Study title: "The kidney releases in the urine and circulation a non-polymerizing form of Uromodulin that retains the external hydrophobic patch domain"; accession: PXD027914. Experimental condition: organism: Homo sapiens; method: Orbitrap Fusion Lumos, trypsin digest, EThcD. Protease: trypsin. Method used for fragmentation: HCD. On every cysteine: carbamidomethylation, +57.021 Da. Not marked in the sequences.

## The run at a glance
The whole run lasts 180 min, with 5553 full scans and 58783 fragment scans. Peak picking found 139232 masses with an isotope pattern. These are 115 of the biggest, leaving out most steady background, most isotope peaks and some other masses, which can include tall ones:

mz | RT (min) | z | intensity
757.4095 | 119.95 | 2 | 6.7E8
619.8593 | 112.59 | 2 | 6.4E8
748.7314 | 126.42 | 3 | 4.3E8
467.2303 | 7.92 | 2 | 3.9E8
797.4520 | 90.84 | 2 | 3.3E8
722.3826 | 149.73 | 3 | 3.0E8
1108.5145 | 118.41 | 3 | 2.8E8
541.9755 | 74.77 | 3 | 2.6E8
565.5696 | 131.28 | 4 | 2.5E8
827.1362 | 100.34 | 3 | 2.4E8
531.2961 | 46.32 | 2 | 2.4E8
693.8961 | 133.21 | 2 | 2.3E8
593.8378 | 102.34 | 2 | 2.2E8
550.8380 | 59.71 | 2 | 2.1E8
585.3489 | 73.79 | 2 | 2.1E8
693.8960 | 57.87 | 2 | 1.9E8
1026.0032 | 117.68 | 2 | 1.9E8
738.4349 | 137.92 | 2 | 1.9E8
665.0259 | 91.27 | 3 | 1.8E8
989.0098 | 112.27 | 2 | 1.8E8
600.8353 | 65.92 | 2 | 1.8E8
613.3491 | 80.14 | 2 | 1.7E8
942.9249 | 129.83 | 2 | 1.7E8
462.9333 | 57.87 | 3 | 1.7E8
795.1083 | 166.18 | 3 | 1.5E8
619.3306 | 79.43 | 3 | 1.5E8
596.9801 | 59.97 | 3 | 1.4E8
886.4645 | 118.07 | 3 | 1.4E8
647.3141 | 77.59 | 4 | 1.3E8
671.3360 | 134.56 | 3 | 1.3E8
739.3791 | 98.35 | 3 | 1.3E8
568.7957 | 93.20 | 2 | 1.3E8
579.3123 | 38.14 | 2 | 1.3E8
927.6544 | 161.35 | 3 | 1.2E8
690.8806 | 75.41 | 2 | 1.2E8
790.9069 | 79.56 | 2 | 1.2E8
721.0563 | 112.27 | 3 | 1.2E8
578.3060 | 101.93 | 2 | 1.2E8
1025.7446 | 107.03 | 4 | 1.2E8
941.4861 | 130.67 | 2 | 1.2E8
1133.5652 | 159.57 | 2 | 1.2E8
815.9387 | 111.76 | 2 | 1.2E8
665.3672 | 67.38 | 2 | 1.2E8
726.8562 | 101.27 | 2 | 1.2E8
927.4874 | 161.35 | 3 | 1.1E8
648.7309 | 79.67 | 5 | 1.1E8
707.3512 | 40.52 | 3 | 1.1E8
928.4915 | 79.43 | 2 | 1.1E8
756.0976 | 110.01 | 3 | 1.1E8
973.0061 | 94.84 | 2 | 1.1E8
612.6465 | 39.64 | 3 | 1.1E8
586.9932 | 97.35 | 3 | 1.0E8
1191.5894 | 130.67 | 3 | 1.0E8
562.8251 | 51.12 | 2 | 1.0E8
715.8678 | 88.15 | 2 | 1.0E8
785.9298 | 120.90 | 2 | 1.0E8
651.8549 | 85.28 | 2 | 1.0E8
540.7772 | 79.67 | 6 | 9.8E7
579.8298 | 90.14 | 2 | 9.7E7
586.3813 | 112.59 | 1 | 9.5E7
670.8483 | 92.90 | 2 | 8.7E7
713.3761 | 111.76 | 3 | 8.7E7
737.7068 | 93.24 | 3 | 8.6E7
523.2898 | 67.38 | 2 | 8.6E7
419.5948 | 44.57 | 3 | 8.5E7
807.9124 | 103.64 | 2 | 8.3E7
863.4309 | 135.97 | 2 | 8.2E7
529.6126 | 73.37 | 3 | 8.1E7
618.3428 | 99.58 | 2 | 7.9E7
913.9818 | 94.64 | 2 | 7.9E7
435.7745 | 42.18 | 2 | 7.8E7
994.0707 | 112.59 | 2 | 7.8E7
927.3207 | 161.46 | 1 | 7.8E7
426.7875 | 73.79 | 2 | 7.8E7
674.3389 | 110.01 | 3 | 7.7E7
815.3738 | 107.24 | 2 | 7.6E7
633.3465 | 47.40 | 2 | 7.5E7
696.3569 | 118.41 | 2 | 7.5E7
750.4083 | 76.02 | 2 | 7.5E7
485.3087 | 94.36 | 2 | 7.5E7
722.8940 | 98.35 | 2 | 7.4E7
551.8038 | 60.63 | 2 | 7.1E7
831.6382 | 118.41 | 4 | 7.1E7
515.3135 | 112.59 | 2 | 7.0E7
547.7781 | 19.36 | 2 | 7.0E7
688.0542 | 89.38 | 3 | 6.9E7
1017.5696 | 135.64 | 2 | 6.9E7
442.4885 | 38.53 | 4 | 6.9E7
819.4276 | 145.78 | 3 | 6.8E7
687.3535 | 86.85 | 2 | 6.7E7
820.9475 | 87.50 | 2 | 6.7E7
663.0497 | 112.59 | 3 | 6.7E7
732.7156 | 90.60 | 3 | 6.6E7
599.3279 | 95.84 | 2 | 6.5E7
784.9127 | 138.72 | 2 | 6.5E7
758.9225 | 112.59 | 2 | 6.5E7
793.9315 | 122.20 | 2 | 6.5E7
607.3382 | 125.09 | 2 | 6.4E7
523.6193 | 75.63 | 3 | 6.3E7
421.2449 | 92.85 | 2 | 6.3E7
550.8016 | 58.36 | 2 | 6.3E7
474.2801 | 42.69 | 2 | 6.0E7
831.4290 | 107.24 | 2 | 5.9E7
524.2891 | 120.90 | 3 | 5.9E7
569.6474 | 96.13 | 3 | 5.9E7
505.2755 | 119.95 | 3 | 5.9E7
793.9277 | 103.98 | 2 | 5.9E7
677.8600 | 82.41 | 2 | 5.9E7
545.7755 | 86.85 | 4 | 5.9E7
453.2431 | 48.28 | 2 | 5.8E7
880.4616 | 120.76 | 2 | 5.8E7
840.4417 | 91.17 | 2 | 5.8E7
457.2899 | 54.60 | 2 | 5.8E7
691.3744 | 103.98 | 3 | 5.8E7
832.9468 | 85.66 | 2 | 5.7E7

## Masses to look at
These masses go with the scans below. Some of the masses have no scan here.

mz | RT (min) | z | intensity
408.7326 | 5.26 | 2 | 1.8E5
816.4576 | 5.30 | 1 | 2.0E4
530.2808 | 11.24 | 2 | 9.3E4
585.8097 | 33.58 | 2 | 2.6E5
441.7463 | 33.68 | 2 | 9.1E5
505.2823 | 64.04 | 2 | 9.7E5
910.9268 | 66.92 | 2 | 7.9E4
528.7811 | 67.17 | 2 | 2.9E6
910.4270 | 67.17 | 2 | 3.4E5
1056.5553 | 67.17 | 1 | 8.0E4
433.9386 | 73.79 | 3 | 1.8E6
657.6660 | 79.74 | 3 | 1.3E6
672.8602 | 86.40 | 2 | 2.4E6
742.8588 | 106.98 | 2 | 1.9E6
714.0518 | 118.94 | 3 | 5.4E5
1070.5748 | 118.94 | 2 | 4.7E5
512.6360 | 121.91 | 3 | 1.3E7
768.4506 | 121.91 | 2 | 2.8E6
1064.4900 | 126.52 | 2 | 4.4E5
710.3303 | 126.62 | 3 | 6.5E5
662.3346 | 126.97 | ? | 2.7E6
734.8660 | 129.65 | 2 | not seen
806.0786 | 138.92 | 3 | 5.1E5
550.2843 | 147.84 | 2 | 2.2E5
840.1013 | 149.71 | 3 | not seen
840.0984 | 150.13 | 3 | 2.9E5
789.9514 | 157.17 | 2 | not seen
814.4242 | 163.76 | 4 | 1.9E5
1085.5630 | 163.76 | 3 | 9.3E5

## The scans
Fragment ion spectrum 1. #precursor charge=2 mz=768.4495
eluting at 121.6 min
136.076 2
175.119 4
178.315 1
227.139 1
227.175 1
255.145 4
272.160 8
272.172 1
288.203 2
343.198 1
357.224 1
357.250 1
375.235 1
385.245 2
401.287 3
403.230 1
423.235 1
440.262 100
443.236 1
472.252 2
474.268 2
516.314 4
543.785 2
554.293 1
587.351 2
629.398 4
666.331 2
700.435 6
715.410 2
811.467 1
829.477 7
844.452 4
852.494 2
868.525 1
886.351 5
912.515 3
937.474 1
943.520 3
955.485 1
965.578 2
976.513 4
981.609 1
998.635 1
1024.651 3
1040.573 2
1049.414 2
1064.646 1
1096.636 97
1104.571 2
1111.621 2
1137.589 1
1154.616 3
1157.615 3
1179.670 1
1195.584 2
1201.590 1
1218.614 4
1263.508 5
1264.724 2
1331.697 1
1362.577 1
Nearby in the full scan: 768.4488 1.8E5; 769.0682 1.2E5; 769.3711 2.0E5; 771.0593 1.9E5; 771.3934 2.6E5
Putative peptide: SLRDVIAILDPAPR - 0.99
Fragment assignments:
y1: 175.12
int IL: 227.18
y2-NH3: 255.15
y2: 272.17
b3: 357.22
y4-NH3: 423.24
y4: 440.26
b4: 472.25
b5-NH3: 554.29
y8: 852.49
b8: 868.53
y9: 965.58
b9: 981.61
y10: 1064.65
b10: 1096.64
y11: 1179.67
b12: 1264.72
Likely co-fragmented peptide: TGLIAGSGGASTLNQM[+15.9949]EALDILR/3 at m/z 768.73, with b3 272.16, y2 288.20, b4 385.25, y3 401.29, y4 516.31, y5 629.40, y6 700.44, y7 829.48, y8 976.51, y9 1104.57, y10 1218.61, y11 1331.70

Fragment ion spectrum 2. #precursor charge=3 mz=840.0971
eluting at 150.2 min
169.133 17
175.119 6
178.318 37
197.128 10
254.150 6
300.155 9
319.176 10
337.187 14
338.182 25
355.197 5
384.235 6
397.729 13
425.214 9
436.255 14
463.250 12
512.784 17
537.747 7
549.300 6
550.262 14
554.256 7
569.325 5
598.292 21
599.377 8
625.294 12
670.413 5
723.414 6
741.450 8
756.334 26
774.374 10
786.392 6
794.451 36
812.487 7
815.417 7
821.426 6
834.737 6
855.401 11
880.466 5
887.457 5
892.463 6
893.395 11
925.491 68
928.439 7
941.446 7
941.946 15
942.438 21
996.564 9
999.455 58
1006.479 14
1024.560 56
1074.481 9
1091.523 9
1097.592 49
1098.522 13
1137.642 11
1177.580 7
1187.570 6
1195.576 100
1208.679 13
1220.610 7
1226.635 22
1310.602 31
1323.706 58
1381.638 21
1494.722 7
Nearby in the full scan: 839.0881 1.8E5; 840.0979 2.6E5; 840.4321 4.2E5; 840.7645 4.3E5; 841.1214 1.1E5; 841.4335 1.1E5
Putative peptide: RVQPELAMVLADPVGSVMAEYSR - 0.99
Fragment assignments:
int PV-CO: 169.13
y1: 175.12
int PV: 197.13
int PVG: 254.15
int LAD: 300.16
b3: 384.24
b7 2+: 397.73
y3: 425.21
b8 2+: 463.25
b9 2+: 512.78
y4: 554.26
b10 2+: 569.33
y11 2+: 598.29
y5: 625.29
b6: 723.41
y6: 756.33
b7: 794.45
y7: 855.40
b8: 925.49
y8: 942.44
a9: 996.56
y9: 999.46
b9: 1024.56
y10: 1098.52
b10: 1137.64
y11: 1195.58
b11: 1208.68
y12: 1310.60
b12: 1323.71
y13: 1381.64
y14: 1494.72

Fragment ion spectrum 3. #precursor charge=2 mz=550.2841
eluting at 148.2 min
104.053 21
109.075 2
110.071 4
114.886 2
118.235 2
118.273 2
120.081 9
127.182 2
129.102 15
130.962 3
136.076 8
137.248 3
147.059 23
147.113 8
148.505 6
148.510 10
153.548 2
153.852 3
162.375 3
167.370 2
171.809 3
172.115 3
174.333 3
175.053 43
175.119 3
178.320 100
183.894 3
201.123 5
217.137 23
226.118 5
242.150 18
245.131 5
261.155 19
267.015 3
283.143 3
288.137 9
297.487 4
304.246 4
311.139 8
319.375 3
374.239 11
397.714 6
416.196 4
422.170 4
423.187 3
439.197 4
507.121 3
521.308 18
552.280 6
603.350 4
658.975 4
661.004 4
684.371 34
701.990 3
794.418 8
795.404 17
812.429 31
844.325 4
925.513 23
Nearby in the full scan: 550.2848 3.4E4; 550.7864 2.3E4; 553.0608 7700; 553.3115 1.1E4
Putative peptide: [+43.0058]-MLQYFINK - 0.90
Fragment assignments:
imm(M): 104.05
imm(F): 120.08
y1-H2O: 129.10
imm(Y): 136.08
a1: 147.06
y1: 147.11
b1: 175.05
int LQ: 242.15
y2: 261.16
int YF-CO: 283.14
b2: 288.14
int YF: 311.14
y3: 374.24
b3: 416.20
int QYF: 439.20
y4: 521.31
int LQYF: 552.28
y5: 684.37
y6-NH3: 795.40
y6: 812.43
y7: 925.51

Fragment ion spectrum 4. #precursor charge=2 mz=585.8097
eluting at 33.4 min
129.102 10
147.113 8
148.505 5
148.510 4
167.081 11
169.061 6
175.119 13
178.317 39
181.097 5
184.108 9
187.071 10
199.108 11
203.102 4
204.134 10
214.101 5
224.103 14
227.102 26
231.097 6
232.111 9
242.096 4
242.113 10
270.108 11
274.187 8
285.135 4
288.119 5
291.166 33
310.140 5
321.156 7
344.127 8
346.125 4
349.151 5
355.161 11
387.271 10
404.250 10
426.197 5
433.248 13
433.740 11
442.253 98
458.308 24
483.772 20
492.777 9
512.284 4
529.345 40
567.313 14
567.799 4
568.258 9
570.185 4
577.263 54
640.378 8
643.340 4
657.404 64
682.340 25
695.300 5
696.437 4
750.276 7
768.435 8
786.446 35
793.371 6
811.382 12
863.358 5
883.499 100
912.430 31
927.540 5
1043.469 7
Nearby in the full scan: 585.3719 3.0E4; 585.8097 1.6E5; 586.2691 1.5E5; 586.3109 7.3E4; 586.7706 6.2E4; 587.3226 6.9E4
Putative peptide: EGTPEQAALVR - 0.99
Fragment assignments:
b2-H2O: 169.06
y1: 175.12
int TP-H2O: 181.10
b2: 187.07
int TP: 199.11
int PE: 227.10
b3-H2O: 270.11
y2: 274.19
b3: 288.12
int PEQ: 355.16
y3: 387.27
int PEQA: 426.20
y8-H2O 2+: 433.25
y8-NH3 2+: 433.74
y8 2+: 442.25
y4: 458.31
y9-H2O 2+: 483.77
y9 2+: 492.78
y10-H2O 2+: 512.28
y5: 529.35
y6-NH3: 640.38
y6: 657.40
b7-H2O: 695.30
y7-H2O: 768.44
y7: 786.45
y8: 883.50

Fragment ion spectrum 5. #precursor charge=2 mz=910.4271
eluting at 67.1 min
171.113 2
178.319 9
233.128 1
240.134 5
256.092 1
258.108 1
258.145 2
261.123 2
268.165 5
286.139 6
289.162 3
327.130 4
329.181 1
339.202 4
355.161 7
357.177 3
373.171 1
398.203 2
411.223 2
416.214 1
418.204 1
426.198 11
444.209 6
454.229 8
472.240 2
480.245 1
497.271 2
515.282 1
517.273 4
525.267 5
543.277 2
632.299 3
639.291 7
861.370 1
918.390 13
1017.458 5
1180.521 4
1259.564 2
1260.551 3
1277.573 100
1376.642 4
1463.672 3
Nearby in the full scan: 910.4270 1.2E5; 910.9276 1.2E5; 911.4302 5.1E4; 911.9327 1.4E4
Putative peptide: VADASVPYVGNDDVEGGR - 0.99
Fragment assignments:
b2: 171.11
int PY-CO: 233.13
int ADA: 258.11
a3: 258.15
int PY: 261.12
b3: 286.14
y3: 289.16
a4: 329.18
b4: 357.18
int DASV: 373.17
a5: 416.21
y4: 418.20
b5-H2O: 426.20
b5: 444.21
a6: 515.28
y5: 517.27
b6-H2O: 525.27
b6: 543.28
y6: 632.30
y12 2+: 639.29
y8: 861.37
y9: 918.39
y10: 1017.46
y11: 1180.52
y12-H2O: 1259.56
y12-NH3: 1260.55
y12: 1277.57
y13: 1376.64
y14: 1463.67

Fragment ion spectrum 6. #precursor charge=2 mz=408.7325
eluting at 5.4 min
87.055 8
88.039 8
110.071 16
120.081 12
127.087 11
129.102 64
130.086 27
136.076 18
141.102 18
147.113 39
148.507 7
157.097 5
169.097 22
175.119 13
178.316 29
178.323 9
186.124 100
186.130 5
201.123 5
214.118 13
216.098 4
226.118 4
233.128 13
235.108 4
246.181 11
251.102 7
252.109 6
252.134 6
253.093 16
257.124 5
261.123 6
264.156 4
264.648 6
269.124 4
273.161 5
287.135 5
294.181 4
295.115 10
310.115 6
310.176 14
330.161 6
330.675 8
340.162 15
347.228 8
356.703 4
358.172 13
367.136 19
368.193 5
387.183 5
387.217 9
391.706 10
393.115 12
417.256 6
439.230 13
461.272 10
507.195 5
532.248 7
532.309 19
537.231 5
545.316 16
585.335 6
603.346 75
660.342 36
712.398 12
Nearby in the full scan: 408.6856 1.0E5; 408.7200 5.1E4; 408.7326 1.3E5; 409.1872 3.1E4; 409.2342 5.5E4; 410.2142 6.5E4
Putative peptide: NVAANTVK - 0.99
Fragment assignments:
a1: 87.06
y1-H2O: 129.10
y1-NH3: 130.09
y1: 147.11
a2: 186.12
b2: 214.12
y2: 246.18
int AAN: 257.12
int ANT-H2O: 269.12
int ANT: 287.14
y3: 347.23
int AANT: 358.17
y4: 461.27
y5: 532.31
y6-H2O: 585.34
y6: 603.35

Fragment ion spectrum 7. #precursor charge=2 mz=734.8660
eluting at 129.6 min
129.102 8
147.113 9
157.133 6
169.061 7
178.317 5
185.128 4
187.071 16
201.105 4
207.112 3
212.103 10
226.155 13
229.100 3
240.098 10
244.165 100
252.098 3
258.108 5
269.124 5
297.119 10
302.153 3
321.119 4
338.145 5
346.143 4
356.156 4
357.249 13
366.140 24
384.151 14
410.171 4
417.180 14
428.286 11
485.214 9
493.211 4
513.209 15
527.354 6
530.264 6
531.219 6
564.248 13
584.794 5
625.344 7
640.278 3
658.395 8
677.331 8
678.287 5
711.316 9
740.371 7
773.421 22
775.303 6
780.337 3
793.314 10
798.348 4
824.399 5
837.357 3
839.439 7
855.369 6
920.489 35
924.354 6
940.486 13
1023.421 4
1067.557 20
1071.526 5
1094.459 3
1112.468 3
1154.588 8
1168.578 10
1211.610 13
Putative peptide: EGAGSFFDMVAIPK - 0.90
Fragment assignments:
y1-H2O: 129.10
y1: 147.11
int AI-CO: 157.13
b2-H2O: 169.06
int AI: 185.13
b2: 187.07
y2-H2O: 226.16
b3-H2O: 240.10
y2: 244.17
b3: 258.11
b4-H2O: 297.12
int MVA: 302.15
int DMV: 346.14
y3: 357.25
b5-H2O: 384.15
int FFD: 410.17
int DMVA: 417.18
y4: 428.29
int FDMV: 493.21
y5: 527.35
b6-H2O: 531.22
y6: 658.40
b7-H2O: 678.29
y7: 773.42
b8-H2O: 793.31
y8: 920.49
b9-H2O: 924.35
b10-H2O: 1023.42
y9: 1067.56
b11-H2O: 1094.46
b11: 1112.47
y10: 1154.59
y11: 1211.61

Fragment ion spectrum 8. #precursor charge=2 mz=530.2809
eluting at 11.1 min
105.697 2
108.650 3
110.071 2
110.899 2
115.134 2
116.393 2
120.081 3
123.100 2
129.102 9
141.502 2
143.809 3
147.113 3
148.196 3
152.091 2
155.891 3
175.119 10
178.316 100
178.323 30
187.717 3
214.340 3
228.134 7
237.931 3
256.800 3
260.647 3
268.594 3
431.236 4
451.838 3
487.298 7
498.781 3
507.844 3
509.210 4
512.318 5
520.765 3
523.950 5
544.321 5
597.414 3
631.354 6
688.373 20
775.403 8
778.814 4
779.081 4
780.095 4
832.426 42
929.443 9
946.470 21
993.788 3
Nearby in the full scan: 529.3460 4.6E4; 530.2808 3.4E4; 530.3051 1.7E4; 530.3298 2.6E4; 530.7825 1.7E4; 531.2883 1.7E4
Putative peptide: INGSGSLQQR - 0.99
Fragment assignments:
y1: 175.12
b2: 228.13
y3: 431.24
y4: 544.32
y5: 631.35
y6: 688.37
y7: 775.40
y8: 832.43
y9-NH3: 929.44
y9: 946.47

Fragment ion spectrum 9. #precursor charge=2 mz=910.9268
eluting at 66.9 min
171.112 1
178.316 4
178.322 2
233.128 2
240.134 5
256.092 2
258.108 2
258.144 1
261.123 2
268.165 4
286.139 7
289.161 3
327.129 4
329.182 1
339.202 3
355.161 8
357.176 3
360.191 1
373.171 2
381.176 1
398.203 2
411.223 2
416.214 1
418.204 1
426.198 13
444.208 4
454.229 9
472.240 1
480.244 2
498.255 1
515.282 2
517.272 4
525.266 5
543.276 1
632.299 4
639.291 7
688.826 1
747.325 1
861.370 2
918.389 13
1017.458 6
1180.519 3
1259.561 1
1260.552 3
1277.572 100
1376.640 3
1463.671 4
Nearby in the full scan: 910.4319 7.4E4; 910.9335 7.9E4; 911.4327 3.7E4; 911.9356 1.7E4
Putative peptide: VADASVPYVGNDDVEGGR with an M+1 precursor - 0.99
Fragment assignments:
b2: 171.11
int PY-CO: 233.13
int ADA: 258.11
a3: 258.14
int PY: 261.12
b3: 286.14
y3: 289.16
a4: 329.18
b4: 357.18
int VPY: 360.19
int DASV: 373.17
a5: 416.21
y4: 418.20
b5-H2O: 426.20
b5: 444.21
a6: 515.28
y5: 517.27
b6-H2O: 525.27
b6: 543.28
y6: 632.30
y12 2+: 639.29
y13 2+: 688.83
y7: 747.33
y8: 861.37
y9: 918.39
y10: 1017.46
y11: 1180.52
y12-H2O: 1259.56
y12-NH3: 1260.55
y12: 1277.57
y13: 1376.64
y14: 1463.67

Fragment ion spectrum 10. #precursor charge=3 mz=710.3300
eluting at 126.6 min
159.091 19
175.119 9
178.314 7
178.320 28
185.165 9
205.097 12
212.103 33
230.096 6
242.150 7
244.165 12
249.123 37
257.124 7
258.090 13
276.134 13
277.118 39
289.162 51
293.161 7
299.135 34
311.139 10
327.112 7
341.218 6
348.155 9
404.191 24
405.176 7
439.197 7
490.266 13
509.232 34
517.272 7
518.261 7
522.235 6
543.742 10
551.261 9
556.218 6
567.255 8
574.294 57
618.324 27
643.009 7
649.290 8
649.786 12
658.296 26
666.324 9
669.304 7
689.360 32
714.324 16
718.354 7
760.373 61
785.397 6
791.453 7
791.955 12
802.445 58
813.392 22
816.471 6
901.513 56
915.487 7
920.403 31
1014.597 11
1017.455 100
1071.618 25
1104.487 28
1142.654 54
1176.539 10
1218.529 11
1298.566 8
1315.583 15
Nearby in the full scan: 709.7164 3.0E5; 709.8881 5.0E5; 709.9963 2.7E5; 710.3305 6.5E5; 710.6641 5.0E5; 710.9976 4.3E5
Putative peptide: FGAQFYVPNSPCWGLDNR with an M+1 precursor - 0.99
Fragment assignments:
imm(W): 159.09
y1: 175.12
b2: 205.10
int PN: 212.10
int PC-CO: 230.10
int GAQ: 257.12
int PC: 258.09
b3: 276.13
y2: 289.16
int PNS: 299.14
int FY: 311.14
b4: 404.19
int QFY: 439.20
y8 2+: 509.23
y4: 517.27
y9-H2O 2+: 543.74
b5: 551.26
int PNSPC: 556.22
y5: 574.29
y11-H2O 2+: 649.29
y11-NH3 2+: 649.79
y11 2+: 658.30
b6: 714.32
y6: 760.37
a7: 785.40
b7: 813.39
y7: 920.40
y8: 1017.46
y9: 1104.49
y10: 1218.53
y11-NH3: 1298.57
y11: 1315.58

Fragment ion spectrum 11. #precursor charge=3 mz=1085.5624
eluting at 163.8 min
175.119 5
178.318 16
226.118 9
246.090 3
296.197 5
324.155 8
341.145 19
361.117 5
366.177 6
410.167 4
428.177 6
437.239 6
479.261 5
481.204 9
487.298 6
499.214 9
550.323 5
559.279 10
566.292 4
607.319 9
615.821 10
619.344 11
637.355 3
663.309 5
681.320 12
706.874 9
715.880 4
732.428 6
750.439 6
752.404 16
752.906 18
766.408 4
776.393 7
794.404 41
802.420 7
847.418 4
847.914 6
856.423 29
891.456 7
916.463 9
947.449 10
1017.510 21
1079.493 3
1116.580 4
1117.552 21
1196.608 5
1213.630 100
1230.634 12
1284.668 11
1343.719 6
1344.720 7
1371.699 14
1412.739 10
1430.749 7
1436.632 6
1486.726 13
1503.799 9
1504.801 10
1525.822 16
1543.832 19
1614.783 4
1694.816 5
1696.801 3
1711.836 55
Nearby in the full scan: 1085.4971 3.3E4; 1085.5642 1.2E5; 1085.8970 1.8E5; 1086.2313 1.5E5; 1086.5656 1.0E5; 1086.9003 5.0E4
Putative peptide: EVHISDLPPELLSLPQDSAPVTNWEQALR - 0.99
Fragment assignments:
y1: 175.12
int PQ: 226.12
int PPE: 324.16
int PQD: 341.15
b3: 366.18
int PQDS: 428.18
int LPPE: 437.24
b4: 479.26
y4: 487.30
int PQDSA: 499.21
int PPELL: 550.32
b10 2+: 559.28
b5: 566.29
y10 2+: 607.32
b11 2+: 615.82
int PPELLS: 637.36
b6-H2O: 663.31
b6: 681.32
b13-H2O 2+: 706.87
b13 2+: 715.88
a7: 766.41
b7-H2O: 776.39
b7: 794.40
y6: 802.42
y15-H2O 2+: 847.42
y15-NH3 2+: 847.91
y15 2+: 856.42
b8: 891.46
y7: 916.46
y8: 1017.51
y9: 1116.58
b10: 1117.55
y10-NH3: 1196.61
y10: 1213.63
b11: 1230.63
y11: 1284.67
b12: 1343.72
b12 iso1: 1344.72
y12: 1371.70
b13-H2O: 1412.74
b13: 1430.75
y13: 1486.73
b14-H2O: 1525.82
b14: 1543.83
y14: 1614.78
y15-NH3: 1694.82
y15: 1711.84

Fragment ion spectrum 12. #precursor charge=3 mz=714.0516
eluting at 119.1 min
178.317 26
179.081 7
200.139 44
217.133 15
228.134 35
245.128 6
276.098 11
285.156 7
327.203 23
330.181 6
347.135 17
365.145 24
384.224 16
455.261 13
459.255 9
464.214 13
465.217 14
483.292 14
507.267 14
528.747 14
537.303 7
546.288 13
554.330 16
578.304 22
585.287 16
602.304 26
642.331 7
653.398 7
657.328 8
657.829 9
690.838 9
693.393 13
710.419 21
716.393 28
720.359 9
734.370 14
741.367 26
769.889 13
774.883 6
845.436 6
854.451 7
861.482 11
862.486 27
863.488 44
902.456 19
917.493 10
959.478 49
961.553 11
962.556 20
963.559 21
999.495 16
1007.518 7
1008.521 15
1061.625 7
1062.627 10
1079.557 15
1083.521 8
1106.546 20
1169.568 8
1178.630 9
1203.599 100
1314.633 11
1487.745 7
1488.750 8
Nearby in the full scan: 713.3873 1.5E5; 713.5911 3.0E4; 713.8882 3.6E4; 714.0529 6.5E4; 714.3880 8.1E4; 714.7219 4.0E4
Putative peptide: NIVGAVVGVQPFGGEGLSGTGPK - 0.99
Fragment assignments:
a2: 200.14
int PF-CO: 217.13
b2: 228.13
int PF: 245.13
int GVQ: 285.16
b3: 327.20
b4: 384.22
b5: 455.26
y5: 459.26
b6-NH3: 537.30
y6: 546.29
b6: 554.33
y13 2+: 602.30
b7: 653.40
y14-H2O 2+: 657.33
y14-H2O 2+ iso1: 657.83
b8-NH3: 693.39
b8: 710.42
y8: 716.39
y9: 845.44
y10: 902.46
y11: 959.48
y12: 1106.55
y13: 1203.60
y14-NH3: 1314.63
y16: 1487.75
y16 iso1: 1488.75

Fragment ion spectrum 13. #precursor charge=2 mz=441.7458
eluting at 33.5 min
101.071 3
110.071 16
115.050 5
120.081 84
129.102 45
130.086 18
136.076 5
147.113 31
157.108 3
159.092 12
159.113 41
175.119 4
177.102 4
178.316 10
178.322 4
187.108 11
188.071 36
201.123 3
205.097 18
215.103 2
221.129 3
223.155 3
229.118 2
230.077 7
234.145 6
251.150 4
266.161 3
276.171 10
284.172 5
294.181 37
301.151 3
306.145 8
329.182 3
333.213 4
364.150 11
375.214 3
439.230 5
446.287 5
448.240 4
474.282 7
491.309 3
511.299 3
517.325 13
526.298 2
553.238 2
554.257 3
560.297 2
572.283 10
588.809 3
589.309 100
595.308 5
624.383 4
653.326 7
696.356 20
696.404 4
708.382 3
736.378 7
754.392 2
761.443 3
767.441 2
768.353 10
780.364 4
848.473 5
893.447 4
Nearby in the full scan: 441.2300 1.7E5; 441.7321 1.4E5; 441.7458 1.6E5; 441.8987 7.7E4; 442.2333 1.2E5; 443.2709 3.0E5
Putative peptide: RFAVDFK - 0.98
Fragment assignments:
imm(F): 120.08
y1-H2O: 129.10
y1-NH3: 130.09
y1: 147.11
int VD-CO: 187.11
int VD: 215.10
y2-H2O: 276.17
y2: 294.18
b3: 375.21
a4: 446.29
b4: 474.28
b5-NH3: 572.28
b5: 589.31
a6: 708.38
b6: 736.38
Likely co-fragmented peptide: IDVDTYR/2 at m/z 441.22, with y1 175.12, b2 229.12, y3 439.23, y4 554.26, y5 653.33, y6 768.35

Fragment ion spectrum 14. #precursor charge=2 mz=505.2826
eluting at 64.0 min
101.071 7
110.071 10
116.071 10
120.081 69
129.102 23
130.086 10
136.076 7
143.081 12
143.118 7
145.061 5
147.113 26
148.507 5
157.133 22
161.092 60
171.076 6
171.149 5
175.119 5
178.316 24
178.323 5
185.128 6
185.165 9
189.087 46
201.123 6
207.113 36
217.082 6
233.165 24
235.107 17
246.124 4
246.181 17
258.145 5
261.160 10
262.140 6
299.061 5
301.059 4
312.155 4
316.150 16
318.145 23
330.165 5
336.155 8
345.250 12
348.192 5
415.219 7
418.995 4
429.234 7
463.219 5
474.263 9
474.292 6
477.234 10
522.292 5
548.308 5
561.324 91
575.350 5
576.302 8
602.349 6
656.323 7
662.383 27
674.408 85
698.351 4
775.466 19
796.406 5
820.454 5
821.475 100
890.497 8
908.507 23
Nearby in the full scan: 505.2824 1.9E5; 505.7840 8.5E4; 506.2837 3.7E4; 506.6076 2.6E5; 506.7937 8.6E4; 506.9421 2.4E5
Putative peptide: TSFISEVVK - 0.99
Fragment assignments:
imm(F): 120.08
y1-H2O: 129.10
y1-NH3: 130.09
y1: 147.11
a2: 161.09
b2-H2O: 171.08
b2: 189.09
int IS: 201.12
int SF-CO: 207.11
int SE: 217.08
int FI-CO: 233.17
int SF: 235.11
y2: 246.18
int FI: 261.16
int ISE-H2O: 312.16
int SEV: 316.15
b3-H2O: 318.15
int ISE: 330.17
b3: 336.16
y3: 345.25
int SFI: 348.19
int SEVV: 415.22
int ISEV: 429.23
y4: 474.29
int FISE: 477.23
y5: 561.32
y6: 674.41
y7: 821.48
y8-H2O: 890.50
y8: 908.51

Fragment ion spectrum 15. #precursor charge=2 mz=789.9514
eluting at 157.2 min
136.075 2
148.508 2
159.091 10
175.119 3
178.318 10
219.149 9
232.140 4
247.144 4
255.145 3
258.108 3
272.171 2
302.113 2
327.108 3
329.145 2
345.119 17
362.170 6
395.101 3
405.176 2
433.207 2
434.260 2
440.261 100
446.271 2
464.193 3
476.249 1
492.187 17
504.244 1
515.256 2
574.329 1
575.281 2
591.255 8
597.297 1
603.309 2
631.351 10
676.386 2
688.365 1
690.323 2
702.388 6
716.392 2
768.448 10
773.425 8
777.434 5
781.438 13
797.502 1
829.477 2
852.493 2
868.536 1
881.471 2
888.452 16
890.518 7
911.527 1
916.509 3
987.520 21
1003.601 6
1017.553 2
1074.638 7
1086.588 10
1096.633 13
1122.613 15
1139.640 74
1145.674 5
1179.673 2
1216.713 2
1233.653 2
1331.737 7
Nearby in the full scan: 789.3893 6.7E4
Compared with scan 1, the neutral mass is about 43.00 Da heavier. The peaks in common include scan 1's y1, y2, y4, y8 and y11. Moved by the same mass: scan 1's b4 to 515.26, b8 to 911.53, b10 to 1139.64.
Putative peptide: [+43.0058]-SLRDVIAILDPAPR - 0.80 / something else - 0.20
Fragment assignments:
y1: 175.12
y2-NH3: 255.15
y2: 272.17
y4: 440.26
b4: 515.26
b5-NH3: 597.30
precursor-NH3 2+: 781.44
y8: 852.49
b8: 911.53
b10-NH3: 1122.61
b10: 1139.64
y11: 1179.67

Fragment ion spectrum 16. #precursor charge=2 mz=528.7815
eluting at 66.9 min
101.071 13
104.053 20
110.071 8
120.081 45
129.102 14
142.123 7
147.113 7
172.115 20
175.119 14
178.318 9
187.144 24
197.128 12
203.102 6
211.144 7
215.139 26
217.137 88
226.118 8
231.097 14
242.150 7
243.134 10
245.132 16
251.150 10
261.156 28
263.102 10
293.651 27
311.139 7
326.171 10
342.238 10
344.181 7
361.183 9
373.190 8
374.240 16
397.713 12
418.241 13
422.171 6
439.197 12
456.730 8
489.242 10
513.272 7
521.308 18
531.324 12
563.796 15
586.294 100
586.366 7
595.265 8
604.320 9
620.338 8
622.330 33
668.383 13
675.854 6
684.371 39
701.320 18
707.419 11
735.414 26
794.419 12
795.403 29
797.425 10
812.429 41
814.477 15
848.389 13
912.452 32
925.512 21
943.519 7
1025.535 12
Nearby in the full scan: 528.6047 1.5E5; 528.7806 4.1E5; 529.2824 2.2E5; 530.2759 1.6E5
Against scan 3, the neutral mass is about 43.01 Da lighter. The peaks in common include scan 3's y1, y2, y3, y4, y5, y6 and y7. Shifted by that mass: scan 3's b2 to 245.13, b3 to 373.19.
Putative peptide: MLQYFINK - 0.99
Fragment assignments:
imm(Q): 101.07
imm(M): 104.05
imm(F): 120.08
y1-H2O: 129.10
y1: 147.11
a2: 217.14
b2: 245.13
y2: 261.16
b3: 373.19
y3: 374.24
int QYF: 439.20
y4: 521.31
y5: 684.37
y6-NH3: 795.40
y6: 812.43
y7: 925.51

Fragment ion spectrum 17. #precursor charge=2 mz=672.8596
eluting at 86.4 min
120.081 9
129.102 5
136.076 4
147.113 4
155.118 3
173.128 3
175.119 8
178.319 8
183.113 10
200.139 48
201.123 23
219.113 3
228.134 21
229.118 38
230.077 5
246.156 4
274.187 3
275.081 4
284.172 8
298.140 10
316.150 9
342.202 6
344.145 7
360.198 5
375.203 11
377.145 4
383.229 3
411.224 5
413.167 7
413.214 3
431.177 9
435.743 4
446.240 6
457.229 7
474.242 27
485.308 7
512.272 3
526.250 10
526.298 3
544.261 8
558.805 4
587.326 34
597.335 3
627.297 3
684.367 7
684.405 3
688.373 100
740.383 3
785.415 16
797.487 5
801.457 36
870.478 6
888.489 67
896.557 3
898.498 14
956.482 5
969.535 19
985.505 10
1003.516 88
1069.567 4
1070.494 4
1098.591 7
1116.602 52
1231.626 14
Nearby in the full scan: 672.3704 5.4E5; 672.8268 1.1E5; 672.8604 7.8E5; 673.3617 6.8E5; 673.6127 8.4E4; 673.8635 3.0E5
Putative peptide: LDIDSLTINNAR - 0.99
Fragment assignments:
y1: 175.12
a2: 201.12
b2: 229.12
y2: 246.16
int IDS-H2O: 298.14
int IDS: 316.15
b3: 342.20
int DID: 344.15
y3: 360.20
int DIDS: 431.18
y8-H2O 2+: 435.74
b4: 457.23
y4: 474.24
b5-H2O: 526.25
b5: 544.26
y10 2+: 558.81
y5: 587.33
y6: 688.37
b7-H2O: 740.38
y7: 801.46
y8-H2O: 870.48
y8: 888.49
y9: 1003.52
y10-H2O: 1098.59
y10: 1116.60
y11: 1231.63
Likely co-fragmented peptide: NIFALTSALEHK/2 at m/z 672.37, with y1 147.11, b2 228.13, y2 284.17, b3 375.20, y3 413.21, b4 446.24, y4 526.30, y5 597.34, y6 684.37, y7 785.42, y8 898.50, y9 969.54

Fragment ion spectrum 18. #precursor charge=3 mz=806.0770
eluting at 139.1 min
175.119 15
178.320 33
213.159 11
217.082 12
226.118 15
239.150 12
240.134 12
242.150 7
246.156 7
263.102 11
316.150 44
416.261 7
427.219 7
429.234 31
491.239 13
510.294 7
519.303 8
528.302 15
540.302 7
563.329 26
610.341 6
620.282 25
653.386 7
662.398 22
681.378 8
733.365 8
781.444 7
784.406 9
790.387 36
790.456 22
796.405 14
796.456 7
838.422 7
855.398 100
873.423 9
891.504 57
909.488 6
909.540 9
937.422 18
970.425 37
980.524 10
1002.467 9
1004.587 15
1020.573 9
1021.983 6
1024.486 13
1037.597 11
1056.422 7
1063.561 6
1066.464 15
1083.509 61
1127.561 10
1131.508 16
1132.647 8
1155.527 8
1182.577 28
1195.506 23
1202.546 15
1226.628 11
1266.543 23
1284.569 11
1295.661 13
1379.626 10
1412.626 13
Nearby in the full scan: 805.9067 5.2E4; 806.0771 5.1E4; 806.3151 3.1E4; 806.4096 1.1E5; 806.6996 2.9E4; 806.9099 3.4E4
Putative peptide: ATAIACHIGEMEQITQVFAGIR - 0.99
Fragment assignments:
y1: 175.12
b3-H2O: 226.12
int AGI: 242.15
y4: 416.26
y5: 563.33
y6: 662.40
y7: 790.46
b8: 838.42
y8: 891.50
y9: 1004.59
y18-NH3 2+: 1021.98
b10: 1024.49
y10: 1132.65
b11: 1155.53
b12: 1284.57
b13: 1412.63
Likely co-fragmented peptide: QKPITDLLQLAEEM[+15.9949]GIENMAR/3 at m/z 806.08, with y2 246.16, y4 491.24, y5 620.28, y6 733.37, y7 790.39, b7 796.46, b8 909.54, y8 937.42, b9 1037.60, y9 1066.46, y10 1195.51, y11 1266.54, y12 1379.63

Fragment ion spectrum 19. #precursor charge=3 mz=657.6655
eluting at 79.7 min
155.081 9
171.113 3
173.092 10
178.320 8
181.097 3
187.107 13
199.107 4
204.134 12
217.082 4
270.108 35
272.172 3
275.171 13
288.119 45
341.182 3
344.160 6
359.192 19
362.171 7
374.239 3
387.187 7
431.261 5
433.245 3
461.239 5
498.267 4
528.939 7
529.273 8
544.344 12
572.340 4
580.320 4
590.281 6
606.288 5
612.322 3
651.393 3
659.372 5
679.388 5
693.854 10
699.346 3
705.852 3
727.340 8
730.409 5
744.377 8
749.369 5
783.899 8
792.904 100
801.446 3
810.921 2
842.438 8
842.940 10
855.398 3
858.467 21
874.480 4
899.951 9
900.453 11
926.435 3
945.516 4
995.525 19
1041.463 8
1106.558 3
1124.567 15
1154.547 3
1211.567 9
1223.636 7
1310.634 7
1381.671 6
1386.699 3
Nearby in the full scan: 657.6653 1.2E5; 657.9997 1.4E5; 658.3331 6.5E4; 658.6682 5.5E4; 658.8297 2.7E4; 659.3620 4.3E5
Putative peptide: ATDVPTYVEHGAADLGVAGK - 0.99
Fragment assignments:
b2-H2O: 155.08
int LG: 171.11
b2: 173.09
int PT-H2O: 181.10
y2-NH3: 187.11
int PT: 199.11
y2: 204.13
int TD: 217.08
b3-H2O: 270.11
y3: 275.17
b3: 288.12
int PTY-H2O: 344.16
a4: 359.19
int PTY: 362.17
y4: 374.24
b4: 387.19
y5: 431.26
int VPTY: 461.24
y11 2+: 498.27
y6: 544.34
int PTYVE: 590.28
y13 2+: 612.32
y7: 659.37
y14 2+: 693.85
int PTYVEH: 727.34
y8: 730.41
y15 2+: 744.38
y16-H2O 2+: 783.90
y16 2+: 792.90
y9: 801.45
y17 2+: 842.44
y17 2+ iso1: 842.94
y10: 858.47
y18 2+: 899.95
y18 2+ iso1: 900.45
y11: 995.53
y12-H2O: 1106.56
y12: 1124.57
y13: 1223.64
y14: 1386.70

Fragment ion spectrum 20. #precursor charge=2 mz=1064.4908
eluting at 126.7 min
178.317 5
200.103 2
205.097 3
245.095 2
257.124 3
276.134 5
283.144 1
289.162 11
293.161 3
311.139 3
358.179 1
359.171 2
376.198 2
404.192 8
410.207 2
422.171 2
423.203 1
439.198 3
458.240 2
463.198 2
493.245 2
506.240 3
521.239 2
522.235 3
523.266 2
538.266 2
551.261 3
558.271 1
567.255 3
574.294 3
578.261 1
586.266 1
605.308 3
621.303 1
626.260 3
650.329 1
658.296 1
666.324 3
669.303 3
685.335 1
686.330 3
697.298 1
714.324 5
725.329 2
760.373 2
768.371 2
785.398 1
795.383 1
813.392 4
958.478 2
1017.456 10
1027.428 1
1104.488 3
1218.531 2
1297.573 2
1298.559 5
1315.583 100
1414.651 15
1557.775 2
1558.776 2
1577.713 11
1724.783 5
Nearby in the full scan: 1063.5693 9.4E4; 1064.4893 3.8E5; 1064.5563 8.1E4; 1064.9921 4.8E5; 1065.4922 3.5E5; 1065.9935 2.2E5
Putative peptide: FGAQFYVPNSPCWGLDNR - 0.99
Fragment assignments:
int AQ: 200.10
b2: 205.10
int GAQ: 257.12
b3: 276.13
int FY-CO: 283.14
y2: 289.16
int FY: 311.14
a4: 376.20
b4: 404.19
int FYV: 410.21
int QFY: 439.20
a5: 523.27
int QFYV: 538.27
b5: 551.26
y5: 574.29
y11 2+: 658.30
a6: 686.33
b6-NH3: 697.30
b6: 714.32
y6: 760.37
a7: 785.40
b7-H2O: 795.38
b7: 813.39
y8: 1017.46
y9: 1104.49
y10: 1218.53
y11-H2O: 1297.57
y11-NH3: 1298.56
y11: 1315.58
y12: 1414.65
y13: 1577.71
b15: 1724.78

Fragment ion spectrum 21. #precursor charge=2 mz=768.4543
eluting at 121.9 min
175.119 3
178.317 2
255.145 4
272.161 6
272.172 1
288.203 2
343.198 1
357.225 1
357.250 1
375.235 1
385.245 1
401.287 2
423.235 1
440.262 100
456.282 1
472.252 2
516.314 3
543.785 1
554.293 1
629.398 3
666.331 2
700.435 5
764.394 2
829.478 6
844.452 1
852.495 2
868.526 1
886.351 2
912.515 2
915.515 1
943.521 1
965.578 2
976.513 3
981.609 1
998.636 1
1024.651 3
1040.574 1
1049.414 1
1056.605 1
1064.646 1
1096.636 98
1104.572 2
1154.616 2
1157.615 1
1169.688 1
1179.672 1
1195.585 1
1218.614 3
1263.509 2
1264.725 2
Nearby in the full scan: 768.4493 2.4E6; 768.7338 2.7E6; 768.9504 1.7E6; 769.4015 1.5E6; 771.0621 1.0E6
The same precursor as scan 1 and at about the same time. Shared peaks include scan 1's b12, y1, y2, y4, y8, y9, y10 and y11.
Putative peptide: SLRDVIAILDPAPR - 0.90
Fragment assignments:
y1: 175.12
y2-NH3: 255.15
y2: 272.17
b3: 357.23
y4-NH3: 423.24
y4: 440.26
b4: 472.25
b5-NH3: 554.29
y8: 852.50
b8: 868.53
y9: 965.58
b9: 981.61
y10: 1064.65
b10: 1096.64
y11: 1179.67
b12: 1264.73
Likely co-fragmented peptide: TGLIAGSGGASTLNQM[+15.9949]EALDILR/3 at m/z 768.73, with b3 272.16, y2 288.20, b4 385.25, y3 401.29, b5 456.28, y4 516.31, y5 629.40, y6 700.44, y7 829.48, y8 976.51, y9 1104.57, y10 1218.61

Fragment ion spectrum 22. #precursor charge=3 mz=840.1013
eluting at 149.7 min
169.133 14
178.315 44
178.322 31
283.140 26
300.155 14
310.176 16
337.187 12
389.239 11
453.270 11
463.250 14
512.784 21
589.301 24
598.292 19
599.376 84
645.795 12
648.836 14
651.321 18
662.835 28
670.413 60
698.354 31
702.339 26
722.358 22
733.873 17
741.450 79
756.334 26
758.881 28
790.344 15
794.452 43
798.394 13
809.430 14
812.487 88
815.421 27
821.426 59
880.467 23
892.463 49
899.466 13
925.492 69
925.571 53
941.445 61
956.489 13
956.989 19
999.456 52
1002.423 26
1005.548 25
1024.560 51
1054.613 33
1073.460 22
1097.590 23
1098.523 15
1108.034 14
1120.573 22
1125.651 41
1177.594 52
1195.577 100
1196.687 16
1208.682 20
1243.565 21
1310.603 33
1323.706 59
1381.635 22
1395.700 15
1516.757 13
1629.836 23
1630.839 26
Same precursor as scan 2 and at about the same time. The peaks in common include scan 2's b12, y6, y9, y10, y11, y11 2+, y12 and y13.
Putative peptide: RVQPELAMVLADPVGSVMAEYSR - 0.90
Fragment assignments:
int LAD: 300.16
b8 2+: 463.25
b9 2+: 512.78
y11 2+: 598.29
y6: 756.33
b7: 794.45
b8: 925.49
y9: 999.46
b9: 1024.56
y10: 1098.52
y11: 1195.58
b11: 1208.68
y12: 1310.60
b12: 1323.71
y13: 1381.64
Likely co-fragmented peptide: SANHLQAVALDGFAAELAAAPLLEK/3 at m/z 840.79, with y3 389.24, y5 599.38, b6 651.32, y6 670.41, b7 722.36, y7 741.45, y8 812.49, b8 821.43, b9 892.46, y9 925.57, b10 1005.55, y10 1054.61, b11 1120.57, y11 1125.65, b12 1177.59, y12 1196.69, b14 1395.70

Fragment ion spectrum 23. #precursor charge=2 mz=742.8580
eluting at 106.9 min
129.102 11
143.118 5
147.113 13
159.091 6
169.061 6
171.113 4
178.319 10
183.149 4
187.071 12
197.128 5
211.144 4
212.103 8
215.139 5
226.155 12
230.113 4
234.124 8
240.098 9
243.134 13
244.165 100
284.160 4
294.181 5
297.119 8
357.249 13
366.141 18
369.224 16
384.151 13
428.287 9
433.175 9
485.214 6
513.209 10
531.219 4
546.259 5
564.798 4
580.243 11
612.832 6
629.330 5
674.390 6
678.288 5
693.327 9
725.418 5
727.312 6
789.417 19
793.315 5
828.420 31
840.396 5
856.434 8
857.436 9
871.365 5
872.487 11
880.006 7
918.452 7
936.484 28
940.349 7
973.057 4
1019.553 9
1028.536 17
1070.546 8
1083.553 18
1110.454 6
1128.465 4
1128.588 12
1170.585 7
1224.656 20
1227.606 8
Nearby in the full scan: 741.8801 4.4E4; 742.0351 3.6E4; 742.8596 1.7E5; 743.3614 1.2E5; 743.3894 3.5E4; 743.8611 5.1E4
Relative to scan 7, this peptide measures about 15.98 Da heavier. Shared peaks include scan 7's b2, y1, y2, y3 and y4. Shifted by that mass: that scan's b11 to 1128.47, y6 to 674.39, y7 to 789.42, y8 to 936.48, y9 to 1083.55.
Putative peptide: EGAGSFFDM[+15.9949]VAIPK - 0.99
Fragment assignments:
y1-H2O: 129.10
int VA-CO: 143.12
y1: 147.11
b2-H2O: 169.06
int VA: 171.11
int IP-CO: 183.15
b2: 187.07
int IP: 211.14
y2-H2O: 226.16
a3: 230.11
b3-H2O: 240.10
y2: 244.17
b4-H2O: 297.12
y3: 357.25
b5-H2O: 384.15
y4: 428.29
int DM[+15.9949]VA: 433.18
b6-H2O: 531.22
y6: 674.39
b7-H2O: 678.29
y7-CH4SO: 725.42
y7: 789.42
b8-H2O: 793.32
y8-CH4SO: 872.49
y8: 936.48
b9-H2O: 940.35
y9-CH4SO: 1019.55
y9: 1083.55
b11-H2O: 1110.45
b11: 1128.47
y10: 1170.59
y11: 1227.61

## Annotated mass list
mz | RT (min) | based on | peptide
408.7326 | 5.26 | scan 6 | NVAANTVK
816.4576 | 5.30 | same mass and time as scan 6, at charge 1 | NVAANTVK
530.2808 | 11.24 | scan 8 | INGSGSLQQR
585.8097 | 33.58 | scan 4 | EGTPEQAALVR
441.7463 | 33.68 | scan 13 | RFAVDFK
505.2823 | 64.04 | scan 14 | TSFISEVVK
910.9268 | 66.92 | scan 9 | VADASVPYVGNDDVEGGR with an M+1 precursor
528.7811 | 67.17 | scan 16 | MLQYFINK
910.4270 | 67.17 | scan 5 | VADASVPYVGNDDVEGGR
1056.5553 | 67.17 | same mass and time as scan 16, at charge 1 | MLQYFINK
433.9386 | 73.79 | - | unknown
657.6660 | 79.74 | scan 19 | ATDVPTYVEHGAADLGVAGK
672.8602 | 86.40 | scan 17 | LDIDSLTINNAR
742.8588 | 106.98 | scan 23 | EGAGSFFDM[+15.9949]VAIPK
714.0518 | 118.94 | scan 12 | NIVGAVVGVQPFGGEGLSGTGPK
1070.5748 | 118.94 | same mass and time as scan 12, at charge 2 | NIVGAVVGVQPFGGEGLSGTGPK
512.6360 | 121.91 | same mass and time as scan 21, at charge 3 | SLRDVIAILDPAPR
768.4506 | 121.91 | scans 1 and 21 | SLRDVIAILDPAPR
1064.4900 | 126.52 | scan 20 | FGAQFYVPNSPCWGLDNR
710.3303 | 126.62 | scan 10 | FGAQFYVPNSPCWGLDNR with an M+1 precursor
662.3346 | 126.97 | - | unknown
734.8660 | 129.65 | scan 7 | EGAGSFFDMVAIPK
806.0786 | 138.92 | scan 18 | ATAIACHIGEMEQITQVFAGIR
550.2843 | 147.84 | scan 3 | [+43.0058]-MLQYFINK
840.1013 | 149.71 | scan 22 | RVQPELAMVLADPVGSVMAEYSR
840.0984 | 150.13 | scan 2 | RVQPELAMVLADPVGSVMAEYSR
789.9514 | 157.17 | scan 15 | [+43.0058]-SLRDVIAILDPAPR (uncertain)
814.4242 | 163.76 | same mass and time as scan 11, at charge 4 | EVHISDLPPELLSLPQDSAPVTNWEQALR
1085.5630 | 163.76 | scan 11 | EVHISDLPPELLSLPQDSAPVTNWEQALR